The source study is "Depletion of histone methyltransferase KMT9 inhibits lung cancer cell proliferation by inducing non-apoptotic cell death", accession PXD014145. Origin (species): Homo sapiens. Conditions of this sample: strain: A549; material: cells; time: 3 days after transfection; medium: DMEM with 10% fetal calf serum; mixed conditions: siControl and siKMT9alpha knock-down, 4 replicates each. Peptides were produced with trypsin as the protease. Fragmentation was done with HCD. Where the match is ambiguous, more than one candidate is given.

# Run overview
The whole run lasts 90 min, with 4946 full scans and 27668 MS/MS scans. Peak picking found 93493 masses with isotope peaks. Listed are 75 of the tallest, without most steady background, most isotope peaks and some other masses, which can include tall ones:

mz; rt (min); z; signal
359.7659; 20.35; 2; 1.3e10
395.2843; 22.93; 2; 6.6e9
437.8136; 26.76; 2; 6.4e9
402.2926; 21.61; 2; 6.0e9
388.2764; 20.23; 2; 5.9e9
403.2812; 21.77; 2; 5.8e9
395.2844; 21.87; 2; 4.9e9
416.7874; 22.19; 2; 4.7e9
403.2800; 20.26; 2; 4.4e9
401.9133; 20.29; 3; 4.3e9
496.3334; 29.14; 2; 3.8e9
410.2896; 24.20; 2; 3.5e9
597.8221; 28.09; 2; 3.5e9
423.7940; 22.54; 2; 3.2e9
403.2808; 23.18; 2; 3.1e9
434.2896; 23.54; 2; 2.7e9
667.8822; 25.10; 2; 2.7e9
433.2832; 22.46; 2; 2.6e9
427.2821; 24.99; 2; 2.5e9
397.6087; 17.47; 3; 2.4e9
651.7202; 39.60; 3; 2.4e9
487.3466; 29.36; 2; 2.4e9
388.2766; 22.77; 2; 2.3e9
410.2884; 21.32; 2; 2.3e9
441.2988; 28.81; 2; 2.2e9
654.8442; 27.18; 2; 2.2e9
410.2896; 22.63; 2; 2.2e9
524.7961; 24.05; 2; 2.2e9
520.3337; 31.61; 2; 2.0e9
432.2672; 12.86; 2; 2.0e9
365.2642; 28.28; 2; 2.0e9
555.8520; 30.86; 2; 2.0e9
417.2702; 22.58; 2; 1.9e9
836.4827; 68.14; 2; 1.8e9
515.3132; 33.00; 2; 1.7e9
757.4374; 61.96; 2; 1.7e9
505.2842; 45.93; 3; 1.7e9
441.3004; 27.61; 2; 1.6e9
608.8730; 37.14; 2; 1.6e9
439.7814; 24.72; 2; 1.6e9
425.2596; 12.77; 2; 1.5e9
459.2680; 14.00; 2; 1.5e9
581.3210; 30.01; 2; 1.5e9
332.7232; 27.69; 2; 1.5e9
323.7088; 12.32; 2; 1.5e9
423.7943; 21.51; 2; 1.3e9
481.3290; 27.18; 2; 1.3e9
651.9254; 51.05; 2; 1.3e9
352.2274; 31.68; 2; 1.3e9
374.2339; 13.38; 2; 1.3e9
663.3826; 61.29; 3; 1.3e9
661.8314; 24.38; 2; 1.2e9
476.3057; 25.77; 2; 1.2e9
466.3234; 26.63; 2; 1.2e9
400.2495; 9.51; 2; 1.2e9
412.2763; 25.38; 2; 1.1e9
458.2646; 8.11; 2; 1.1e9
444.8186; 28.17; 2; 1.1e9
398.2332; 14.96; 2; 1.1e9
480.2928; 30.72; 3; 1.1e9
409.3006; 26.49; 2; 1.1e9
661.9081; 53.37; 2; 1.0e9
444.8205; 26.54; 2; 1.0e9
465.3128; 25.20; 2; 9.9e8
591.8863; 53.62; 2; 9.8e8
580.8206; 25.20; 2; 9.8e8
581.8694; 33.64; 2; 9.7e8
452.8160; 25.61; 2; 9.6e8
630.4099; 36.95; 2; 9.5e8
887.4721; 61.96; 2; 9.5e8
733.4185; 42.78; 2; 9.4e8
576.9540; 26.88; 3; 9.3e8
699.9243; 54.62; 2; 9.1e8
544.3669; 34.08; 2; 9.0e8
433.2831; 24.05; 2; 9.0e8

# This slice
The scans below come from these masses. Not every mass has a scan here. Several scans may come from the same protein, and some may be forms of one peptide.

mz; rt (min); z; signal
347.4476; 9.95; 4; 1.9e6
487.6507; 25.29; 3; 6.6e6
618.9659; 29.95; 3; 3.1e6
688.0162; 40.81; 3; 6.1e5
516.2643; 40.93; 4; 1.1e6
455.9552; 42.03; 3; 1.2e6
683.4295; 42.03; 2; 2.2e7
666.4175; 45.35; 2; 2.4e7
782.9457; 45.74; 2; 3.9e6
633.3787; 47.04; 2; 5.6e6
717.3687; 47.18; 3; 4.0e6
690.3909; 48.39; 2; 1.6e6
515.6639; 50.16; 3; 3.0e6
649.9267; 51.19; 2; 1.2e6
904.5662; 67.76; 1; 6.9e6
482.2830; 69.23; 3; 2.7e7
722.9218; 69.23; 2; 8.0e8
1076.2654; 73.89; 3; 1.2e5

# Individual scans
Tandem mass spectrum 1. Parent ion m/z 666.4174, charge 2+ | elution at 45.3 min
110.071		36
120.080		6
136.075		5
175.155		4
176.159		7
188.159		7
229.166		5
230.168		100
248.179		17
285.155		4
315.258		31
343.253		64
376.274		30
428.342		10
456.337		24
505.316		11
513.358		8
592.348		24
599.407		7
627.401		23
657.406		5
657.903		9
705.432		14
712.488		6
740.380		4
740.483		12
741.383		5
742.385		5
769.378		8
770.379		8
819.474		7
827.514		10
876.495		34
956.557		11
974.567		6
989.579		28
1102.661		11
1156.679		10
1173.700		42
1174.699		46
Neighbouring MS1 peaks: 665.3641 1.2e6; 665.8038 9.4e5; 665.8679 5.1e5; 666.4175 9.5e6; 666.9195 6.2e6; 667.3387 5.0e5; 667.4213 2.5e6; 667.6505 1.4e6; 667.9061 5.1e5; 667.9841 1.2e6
Match: (tmt)-LIGNLSEK(tmt)
ID confidence: confident, 99%
Could also be: none found
Source protein: Cytoskeleton-associated protein 5 (CKAP5, Q14008)
Peak identities: 230.168 whole tag, 285.155 internal IGN, 315.258 a1, 343.253 b1, 376.274 y1, 428.342 a2, 456.337 b2, 505.316 y2, 513.358 b3, 592.348 y3, 599.407 a4, 627.401 b4, 657.406 prec-H2O++, 657.903 prec-NH3++, 705.432 y4, 712.488 a5, 740.483 b5, 819.474 y5, 827.514 b6, 876.495 y6, 956.557 b7, 989.579 y7

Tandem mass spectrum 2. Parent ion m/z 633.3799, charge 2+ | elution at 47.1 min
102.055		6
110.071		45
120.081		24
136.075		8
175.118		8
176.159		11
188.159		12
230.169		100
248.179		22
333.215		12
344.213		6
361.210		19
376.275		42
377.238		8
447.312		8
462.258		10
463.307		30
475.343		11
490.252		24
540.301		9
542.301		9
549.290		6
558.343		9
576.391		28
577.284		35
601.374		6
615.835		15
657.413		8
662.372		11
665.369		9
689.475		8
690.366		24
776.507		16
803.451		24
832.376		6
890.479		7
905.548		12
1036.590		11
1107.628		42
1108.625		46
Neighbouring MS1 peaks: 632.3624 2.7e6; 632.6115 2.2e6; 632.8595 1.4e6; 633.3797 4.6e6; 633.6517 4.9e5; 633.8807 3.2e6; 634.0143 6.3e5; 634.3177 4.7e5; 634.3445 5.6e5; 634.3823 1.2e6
Match: (tmt)-MESILSK(tmt)
ID confidence: confident, 99%
Could also be: none found
Source protein: WASH complex subunit 4 (WASHC4, Q2M389)
Peak identities: 102.055 imm. E, 230.169 whole tag, 333.215 a1, 361.210 b1, 376.275 y1, 462.258 a2, 463.307 y2, 490.252 b2, 549.290 a3, 576.391 y3, 577.284 b3, 662.372 a4, 689.475 y4, 690.366 b4, 776.507 y5, 803.451 b5, 890.479 b6, 905.548 y6

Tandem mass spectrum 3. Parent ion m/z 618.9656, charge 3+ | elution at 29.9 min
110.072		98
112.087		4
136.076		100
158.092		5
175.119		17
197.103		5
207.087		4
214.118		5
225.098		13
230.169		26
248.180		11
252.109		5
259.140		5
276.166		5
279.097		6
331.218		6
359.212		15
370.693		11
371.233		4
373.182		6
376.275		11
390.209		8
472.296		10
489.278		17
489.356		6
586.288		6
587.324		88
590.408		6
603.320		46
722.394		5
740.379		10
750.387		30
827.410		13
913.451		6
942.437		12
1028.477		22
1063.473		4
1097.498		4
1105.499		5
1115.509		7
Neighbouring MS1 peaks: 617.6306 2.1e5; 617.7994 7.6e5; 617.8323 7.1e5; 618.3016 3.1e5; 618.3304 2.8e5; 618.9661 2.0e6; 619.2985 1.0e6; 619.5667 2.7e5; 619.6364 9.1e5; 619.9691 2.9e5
Match: (tmt)-ELDYYDSHNVNTR
ID confidence: confident, 99%
Could also be: none found
Source protein: Alpha-actinin-4 (ACTN4, O43707)
Peak identities: 110.072 imm. H, 112.087 imm. R-NH3, 136.076 imm. Y, 158.092 y1-NH3, 175.119 y1, 197.103 internal SH-CO, 207.087 internal SH-H2O, 214.118 internal NV, 225.098 internal SH, 230.169 whole tag, 252.109 internal HN, 259.140 y2-NH3, 276.166 y2, 279.097 internal DY, 331.218 a1, 359.212 b1, 370.693 y6++, 373.182 y3-NH3, 390.209 y3, 472.296 b2, 489.278 y4, 586.288 y5-NH3, 587.324 b3, 603.320 y5, 722.394 a4, 740.379 y6, 750.387 b4, 827.410 y7, 913.451 b5, 942.437 y8, 1028.477 b6, 1097.498 b7-H2O, 1105.499 y9, 1115.509 b7

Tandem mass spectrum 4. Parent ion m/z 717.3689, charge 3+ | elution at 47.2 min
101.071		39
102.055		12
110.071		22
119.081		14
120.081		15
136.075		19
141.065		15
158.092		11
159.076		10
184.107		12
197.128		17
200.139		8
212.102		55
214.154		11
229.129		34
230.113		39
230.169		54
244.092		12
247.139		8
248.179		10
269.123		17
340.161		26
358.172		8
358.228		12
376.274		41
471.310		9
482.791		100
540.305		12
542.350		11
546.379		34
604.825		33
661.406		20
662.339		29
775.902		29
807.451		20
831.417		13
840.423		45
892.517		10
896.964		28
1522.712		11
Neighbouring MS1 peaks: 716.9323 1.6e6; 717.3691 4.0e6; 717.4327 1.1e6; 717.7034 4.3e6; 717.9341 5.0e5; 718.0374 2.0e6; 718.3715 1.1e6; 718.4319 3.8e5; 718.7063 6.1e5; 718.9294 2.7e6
Match: AGTQIENIDEDFRDGLK(tmt)
ID confidence: confident, 99%
Could also be: none found
Source protein: Alpha-actinin-4 (ACTN4, O43707)
Peak identities: 101.071 a2, 102.055 imm. E, 120.081 imm. F, 141.065 internal GT-H2O, 159.076 internal GT, 212.102 b3-H2O, 230.113 b3, 230.169 whole tag, 244.092 internal EN, 340.161 b4-H2O, 358.172 b4, 376.274 y1, 482.791 y6++, 540.305 y7++, 546.379 y3, 604.825 y8++, 661.406 y4, 662.339 y9++, 775.902 y11++, 831.417 y12-H2O++, 840.423 y12++, 896.964 y13++

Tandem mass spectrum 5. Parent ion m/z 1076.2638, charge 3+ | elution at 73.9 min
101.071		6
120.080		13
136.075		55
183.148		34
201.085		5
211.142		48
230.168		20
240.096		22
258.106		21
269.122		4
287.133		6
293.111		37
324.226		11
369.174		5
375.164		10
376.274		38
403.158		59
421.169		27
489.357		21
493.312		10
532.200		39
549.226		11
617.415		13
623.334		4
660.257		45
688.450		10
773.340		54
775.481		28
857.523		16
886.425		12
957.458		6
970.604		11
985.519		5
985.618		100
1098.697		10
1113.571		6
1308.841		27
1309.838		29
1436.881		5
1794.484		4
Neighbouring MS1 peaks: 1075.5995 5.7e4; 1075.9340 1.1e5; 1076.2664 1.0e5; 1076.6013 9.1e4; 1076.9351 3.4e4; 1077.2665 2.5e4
Match: no reliable match

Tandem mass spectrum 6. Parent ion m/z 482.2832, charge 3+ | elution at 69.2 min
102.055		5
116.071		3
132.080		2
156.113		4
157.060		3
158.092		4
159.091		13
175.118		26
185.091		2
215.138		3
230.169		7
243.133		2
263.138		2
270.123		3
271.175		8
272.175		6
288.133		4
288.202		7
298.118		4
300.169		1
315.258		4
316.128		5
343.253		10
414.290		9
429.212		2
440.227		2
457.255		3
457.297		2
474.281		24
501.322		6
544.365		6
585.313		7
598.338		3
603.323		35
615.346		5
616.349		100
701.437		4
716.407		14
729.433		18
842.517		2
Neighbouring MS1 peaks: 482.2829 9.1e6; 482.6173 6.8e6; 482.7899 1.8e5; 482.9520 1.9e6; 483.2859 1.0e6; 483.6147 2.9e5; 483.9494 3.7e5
Match: (tmt)-LASDLLEWIR
ID confidence: confident, 99%
Could also be: none found
Source protein: Alpha-actinin-4 (ACTN4, O43707) (or a close relative)
Peak identities: 102.055 imm. E, 158.092 y1-NH3, 159.091 imm. W, 175.118 y1, 215.138 internal LE-CO, 230.169 whole tag, 243.133 internal LE, 271.175 y2-NH3, 272.175 internal WI-CO, 288.133 internal EW-CO, 288.202 y2, 298.118 internal EW-H2O, 300.169 internal WI, 315.258 a1, 316.128 internal EW, 343.253 b1, 414.290 b2, 429.212 internal LEW, 457.255 y3-NH3, 474.281 y3, 501.322 b3, 585.313 y4-H2O, 598.338 b4-H2O, 603.323 y4, 616.349 b4, 701.437 a5, 716.407 y5, 729.433 b5, 842.517 b6

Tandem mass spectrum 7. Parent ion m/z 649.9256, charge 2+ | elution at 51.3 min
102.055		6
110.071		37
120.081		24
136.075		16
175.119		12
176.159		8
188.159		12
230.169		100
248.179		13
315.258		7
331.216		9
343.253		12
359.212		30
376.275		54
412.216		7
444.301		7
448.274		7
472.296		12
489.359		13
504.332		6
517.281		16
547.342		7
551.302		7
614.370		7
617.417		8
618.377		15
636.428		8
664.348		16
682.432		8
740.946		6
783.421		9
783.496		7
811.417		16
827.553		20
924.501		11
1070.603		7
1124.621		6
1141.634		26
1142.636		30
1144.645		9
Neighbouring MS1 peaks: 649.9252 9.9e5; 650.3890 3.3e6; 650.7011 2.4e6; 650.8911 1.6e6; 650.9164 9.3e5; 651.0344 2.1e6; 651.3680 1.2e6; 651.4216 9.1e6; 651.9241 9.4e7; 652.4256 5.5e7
Match: (tmt)-ELPILQK(tmt)
ID confidence: leaning, 65%
Could also be: (tmt)-LEPLLQK(tmt), doubtful, 30%
The evidence is split between these peptides.
Source protein: Bridge-like lipid transfer protein family member 3A (BLTP3A, Q6BDS2), if the peptide is right
Peak identities for the first candidate: 102.055 imm. E, 230.169 whole tag, 331.216 a1, 359.212 b1, 376.275 y1, 444.301 a2, 472.296 b2, 504.332 y2, 617.417 y3, 682.432 b4, 827.553 y5

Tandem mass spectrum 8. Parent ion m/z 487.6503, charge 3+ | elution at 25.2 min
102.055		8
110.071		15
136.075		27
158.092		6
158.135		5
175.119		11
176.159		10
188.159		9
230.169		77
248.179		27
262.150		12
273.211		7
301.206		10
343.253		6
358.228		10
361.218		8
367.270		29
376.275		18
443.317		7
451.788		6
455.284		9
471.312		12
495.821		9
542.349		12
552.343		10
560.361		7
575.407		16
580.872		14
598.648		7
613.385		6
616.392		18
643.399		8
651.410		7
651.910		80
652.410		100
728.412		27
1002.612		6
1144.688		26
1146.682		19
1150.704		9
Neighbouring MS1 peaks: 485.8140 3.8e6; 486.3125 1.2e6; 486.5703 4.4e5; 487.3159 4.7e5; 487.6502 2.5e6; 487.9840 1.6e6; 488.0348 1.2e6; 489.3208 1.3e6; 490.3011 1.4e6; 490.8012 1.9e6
Match: (tmt)-AGLAADK(tmt)K(tmt)
ID confidence: confident, 99%
Could also be: none found
Source protein: Cytoskeleton-associated protein 5 (CKAP5, Q14008)
Peak identities: 230.169 whole tag, 273.211 a1, 301.206 b1, 358.228 b2, 367.270 y2++, 376.275 y1, 443.317 a3, 451.788 y4-NH3++, 471.312 b3, 495.821 y5++, 542.349 b4, 580.872 y7++, 613.385 b5, 728.412 b6

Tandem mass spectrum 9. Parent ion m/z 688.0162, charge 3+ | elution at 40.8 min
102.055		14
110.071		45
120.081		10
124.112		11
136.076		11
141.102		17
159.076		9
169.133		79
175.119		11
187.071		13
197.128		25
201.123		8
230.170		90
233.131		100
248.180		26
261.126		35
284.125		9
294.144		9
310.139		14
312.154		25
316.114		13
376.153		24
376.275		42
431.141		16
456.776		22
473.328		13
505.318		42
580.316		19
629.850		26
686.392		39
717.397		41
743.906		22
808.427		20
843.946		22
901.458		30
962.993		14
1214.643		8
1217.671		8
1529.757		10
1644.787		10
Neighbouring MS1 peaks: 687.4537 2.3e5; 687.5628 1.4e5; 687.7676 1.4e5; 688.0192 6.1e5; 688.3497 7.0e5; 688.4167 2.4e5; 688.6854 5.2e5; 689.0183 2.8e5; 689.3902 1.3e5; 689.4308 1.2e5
Match: M(ox)LDAEDIVNTARPDEK(tmt)
ID confidence: confident, 99%
Could also be: none found
Source protein: Alpha-actinin-4 (ACTN4, O43707)
Peak identities: 102.055 imm. E, 159.076 internal DA-CO, 187.071 internal DA, 197.128 b2-CH4SO, 230.170 whole tag, 233.131 a2, 261.126 b2, 312.154 b3-CH4SO, 316.114 internal DAE, 376.153 b3, 376.275 y1, 431.141 internal DAED, 505.318 y2, 580.316 y8++, 629.850 y9++, 686.392 y10++, 717.397 y4, 743.906 y11++, 808.427 y12++, 843.946 y13++, 901.458 y14++

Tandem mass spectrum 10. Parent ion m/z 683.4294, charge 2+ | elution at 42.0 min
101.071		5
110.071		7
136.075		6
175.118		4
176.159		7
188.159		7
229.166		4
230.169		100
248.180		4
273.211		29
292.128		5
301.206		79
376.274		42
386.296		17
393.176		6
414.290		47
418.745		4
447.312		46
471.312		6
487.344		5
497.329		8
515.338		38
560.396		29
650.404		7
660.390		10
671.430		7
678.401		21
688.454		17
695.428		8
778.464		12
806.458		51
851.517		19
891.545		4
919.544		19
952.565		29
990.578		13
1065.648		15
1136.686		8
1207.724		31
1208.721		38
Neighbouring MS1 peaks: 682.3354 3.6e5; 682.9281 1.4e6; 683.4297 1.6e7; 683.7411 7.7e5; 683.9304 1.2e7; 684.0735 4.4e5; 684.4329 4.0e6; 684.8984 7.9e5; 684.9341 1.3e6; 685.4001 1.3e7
Match: (tmt)-AITYQIAK(tmt)
ID confidence: confident, 99%
Could also be: none found
Source protein: Something about silencing protein 10 (UTP3, Q9NQZ2)
Peak identities: 101.071 imm. Q, 136.075 imm. Y, 230.169 whole tag, 273.211 a1, 292.128 internal YQ, 301.206 b1, 376.274 y1, 386.296 a2, 393.176 internal TYQ, 414.290 b2, 447.312 y2, 487.344 a3, 497.329 b3-H2O, 515.338 b3, 560.396 y3, 650.404 a4, 660.390 b4-H2O, 671.430 y4-NH3, 678.401 b4, 688.454 y4, 778.464 a5, 806.458 b5, 851.517 y5, 891.545 a6, 919.544 b6, 952.565 y6, 990.578 b7, 1065.648 y7

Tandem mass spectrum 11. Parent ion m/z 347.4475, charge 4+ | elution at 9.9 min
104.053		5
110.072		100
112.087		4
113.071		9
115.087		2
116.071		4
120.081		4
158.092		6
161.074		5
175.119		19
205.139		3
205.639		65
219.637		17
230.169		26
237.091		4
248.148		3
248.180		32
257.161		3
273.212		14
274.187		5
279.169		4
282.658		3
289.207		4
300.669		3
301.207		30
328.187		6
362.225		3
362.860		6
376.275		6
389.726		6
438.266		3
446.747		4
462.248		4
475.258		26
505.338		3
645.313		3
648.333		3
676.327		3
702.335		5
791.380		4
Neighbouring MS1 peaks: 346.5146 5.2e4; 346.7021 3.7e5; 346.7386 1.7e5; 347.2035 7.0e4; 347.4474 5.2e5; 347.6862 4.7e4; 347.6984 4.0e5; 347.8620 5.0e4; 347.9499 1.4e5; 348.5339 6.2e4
Match: (tmt)-AHREC(cam)QK(tmt)
ID confidence: doubtful, 35%
Could also be: another sequence or form, leaning, 65%
Source protein: BMP-binding endothelial regulator protein (BMPER, Q8N8U9), if the peptide is right
Peak identities: 110.072 imm. H, 112.087 imm. R-NH3, 219.637 b2++, 230.169 whole tag, 273.212 a1, 301.207 b1, 362.860 y6+++, 376.275 y1, 438.266 b2, 475.258 y5++

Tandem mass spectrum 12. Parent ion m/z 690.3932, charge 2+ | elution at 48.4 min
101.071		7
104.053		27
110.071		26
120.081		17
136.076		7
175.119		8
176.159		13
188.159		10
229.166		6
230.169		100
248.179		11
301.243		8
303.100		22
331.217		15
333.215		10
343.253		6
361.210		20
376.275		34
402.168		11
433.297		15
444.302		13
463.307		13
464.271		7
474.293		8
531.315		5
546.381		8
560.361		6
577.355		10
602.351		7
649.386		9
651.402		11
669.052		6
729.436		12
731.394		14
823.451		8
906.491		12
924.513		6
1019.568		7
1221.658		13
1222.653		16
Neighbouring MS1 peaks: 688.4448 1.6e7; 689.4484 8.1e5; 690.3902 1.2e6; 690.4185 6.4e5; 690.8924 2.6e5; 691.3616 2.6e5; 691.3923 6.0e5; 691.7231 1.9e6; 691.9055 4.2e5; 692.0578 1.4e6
Match: (tmt)-MLGAEWSK(tmt)
ID confidence: confident, 99%
Could also be: none found
Source protein: SWI/SNF-related matrix-associated actin-dependent regulator of chromatin subfamily E member 1-related (HMG20B, Q9P0W2)
Peak identities: 104.053 imm. M, 230.169 whole tag, 333.215 a1, 361.210 b1, 376.275 y1, 463.307 y2, 474.293 b2, 531.315 b3, 602.351 b4, 649.386 y3, 731.394 b5, 906.491 y6, 1019.568 y7

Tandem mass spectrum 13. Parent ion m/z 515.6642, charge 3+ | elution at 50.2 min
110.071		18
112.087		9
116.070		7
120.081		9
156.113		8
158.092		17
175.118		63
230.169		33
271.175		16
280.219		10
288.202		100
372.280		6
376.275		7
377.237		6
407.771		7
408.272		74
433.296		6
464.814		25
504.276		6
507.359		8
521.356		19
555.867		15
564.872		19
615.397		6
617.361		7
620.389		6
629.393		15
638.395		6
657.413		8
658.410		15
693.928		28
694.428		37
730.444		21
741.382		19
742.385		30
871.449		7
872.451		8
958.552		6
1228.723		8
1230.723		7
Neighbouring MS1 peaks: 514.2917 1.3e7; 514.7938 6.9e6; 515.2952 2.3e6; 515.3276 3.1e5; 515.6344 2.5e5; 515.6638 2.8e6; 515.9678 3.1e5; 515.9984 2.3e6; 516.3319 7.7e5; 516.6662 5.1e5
Match: (tmt)-K(tmt)LDLISELR
ID confidence: confident, 99%
Could also be: none found
Source protein: WASH complex subunit 4 (WASHC4, Q2M389)
Peak identities: 112.087 imm. R-NH3, 158.092 y1-NH3, 175.118 y1, 230.169 whole tag, 271.175 y2-NH3, 288.202 y2, 408.272 b3++, 464.814 b4++, 504.276 y4, 521.356 b5++, 555.867 b6-H2O++, 564.872 b6++, 617.361 y5, 620.389 b7-H2O++, 629.393 b7++, 730.444 y6, 958.552 y8

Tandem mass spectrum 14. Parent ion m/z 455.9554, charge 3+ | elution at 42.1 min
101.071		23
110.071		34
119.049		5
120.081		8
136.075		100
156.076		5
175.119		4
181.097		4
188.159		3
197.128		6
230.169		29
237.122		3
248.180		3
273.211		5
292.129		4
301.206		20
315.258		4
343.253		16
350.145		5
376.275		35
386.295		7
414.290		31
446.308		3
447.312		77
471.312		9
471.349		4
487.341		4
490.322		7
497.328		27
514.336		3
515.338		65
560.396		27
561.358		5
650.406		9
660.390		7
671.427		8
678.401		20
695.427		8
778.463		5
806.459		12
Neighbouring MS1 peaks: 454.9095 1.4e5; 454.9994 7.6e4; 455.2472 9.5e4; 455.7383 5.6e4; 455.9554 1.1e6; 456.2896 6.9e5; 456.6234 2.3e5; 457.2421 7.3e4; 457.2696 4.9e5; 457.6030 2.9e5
The same neutral mass as scan 10, at another charge and at about the same time. The peaks in common include scan 10's b1, b2, b3, b4, b5, y1, y2 and y3.
Match: (tmt)-AITYQIAK(tmt)
ID confidence: confident, 99%
Could also be: none found
Source protein: Something about silencing protein 10 (UTP3, Q9NQZ2)
Peak identities: 101.071 imm. Q, 136.075 imm. Y, 230.169 whole tag, 273.211 a1, 292.129 internal YQ, 301.206 b1, 376.275 y1, 386.295 a2, 414.290 b2, 447.312 y2, 487.341 a3, 497.328 b3-H2O, 515.338 b3, 560.396 y3, 650.406 a4, 660.390 b4-H2O, 671.427 y4-NH3, 678.401 b4, 778.463 a5, 806.459 b5

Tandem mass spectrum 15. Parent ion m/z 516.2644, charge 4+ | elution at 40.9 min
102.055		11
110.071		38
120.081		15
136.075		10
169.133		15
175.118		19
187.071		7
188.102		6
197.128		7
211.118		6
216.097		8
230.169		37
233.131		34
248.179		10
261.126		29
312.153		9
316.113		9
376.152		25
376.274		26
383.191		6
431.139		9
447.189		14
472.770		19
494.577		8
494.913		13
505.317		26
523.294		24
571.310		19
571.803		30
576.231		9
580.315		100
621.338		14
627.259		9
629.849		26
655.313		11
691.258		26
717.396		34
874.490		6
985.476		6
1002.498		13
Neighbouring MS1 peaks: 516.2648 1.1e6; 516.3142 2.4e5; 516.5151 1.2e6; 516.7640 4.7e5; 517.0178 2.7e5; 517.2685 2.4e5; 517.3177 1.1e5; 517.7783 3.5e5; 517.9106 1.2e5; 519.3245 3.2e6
The same neutral mass as scan 9, in a different charge state and at about the same time. Recurring here: scan 9's b2, b3, y1, y2, y4, y8++ and y9++.
Match: M(ox)LDAEDIVNTARPDEK(tmt)
ID confidence: confident, 99%
Could also be: none found
Source protein: Alpha-actinin-4 (ACTN4, O43707)
Peak identities: 102.055 imm. E, 187.071 internal DA, 188.102 internal NT-CO, 197.128 b2-CH4SO, 216.097 internal NT, 230.169 whole tag, 233.131 a2, 261.126 b2, 312.153 b3-CH4SO, 316.113 internal DAE, 376.152 b3, 376.274 y1, 383.191 b4-CH4SO, 431.139 internal DAED, 447.189 b4, 472.770 y6++, 505.317 y2, 523.294 y7++, 571.310 y8-H2O++, 571.803 y8-NH3++, 576.231 b5, 580.315 y8++, 621.338 y9-NH3++, 627.259 b6-CH4SO, 629.849 y9++, 691.258 b6, 717.396 y4

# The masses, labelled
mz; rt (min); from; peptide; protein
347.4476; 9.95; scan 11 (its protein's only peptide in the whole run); (tmt)-AHREC(cam)QK(tmt) (only a guess); BMPER, if the peptide is right (rests on one peptide)
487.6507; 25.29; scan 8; (tmt)-AGLAADK(tmt)K(tmt); CKAP5
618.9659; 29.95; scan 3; (tmt)-ELDYYDSHNVNTR; ACTN4
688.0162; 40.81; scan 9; M(ox)LDAEDIVNTARPDEK(tmt); ACTN4
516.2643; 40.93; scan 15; M(ox)LDAEDIVNTARPDEK(tmt); ACTN4
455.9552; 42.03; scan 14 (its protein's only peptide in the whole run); (tmt)-AITYQIAK(tmt); UTP3 (rests on one peptide)
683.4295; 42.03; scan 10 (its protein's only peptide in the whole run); (tmt)-AITYQIAK(tmt); UTP3 (rests on one peptide)
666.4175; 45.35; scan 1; (tmt)-LIGNLSEK(tmt); CKAP5
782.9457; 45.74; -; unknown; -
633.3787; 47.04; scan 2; (tmt)-MESILSK(tmt); WASHC4
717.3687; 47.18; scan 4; AGTQIENIDEDFRDGLK(tmt); ACTN4
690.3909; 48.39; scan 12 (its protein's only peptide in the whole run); (tmt)-MLGAEWSK(tmt); HMG20B (rests on one peptide)
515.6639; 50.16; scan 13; (tmt)-K(tmt)LDLISELR; WASHC4
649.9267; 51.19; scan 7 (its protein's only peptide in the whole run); (tmt)-ELPILQK(tmt) (uncertain); BLTP3A, if the peptide is right (rests on one peptide)
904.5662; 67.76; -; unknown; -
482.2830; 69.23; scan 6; (tmt)-LASDLLEWIR; ACTN4 (or a close relative)
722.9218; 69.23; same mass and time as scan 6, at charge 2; (tmt)-LASDLLEWIR; ACTN4 (or a close relative)
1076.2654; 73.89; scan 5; unknown; -

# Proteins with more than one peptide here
- Scans 1 and 8: 2 peptides of Cytoskeleton-associated protein 5 (CKAP5, Q14008). These scans cover residues 505-512 and 1404-1411 of its 2032 residues.
- Scans 2 and 13: 2 peptides of WASH complex subunit 4 (WASHC4, Q2M389). These scans cover residues 416-422 and 586-594 of its 1173 residues.
- Scans 3, 4, 6, 9 and 15: 4 peptides of Alpha-actinin-4 (ACTN4, O43707). These scans cover residues 67-83, 240-255, 301-310 and 482-494 of its 911 residues. 1 of the peptides could also come from a close relative.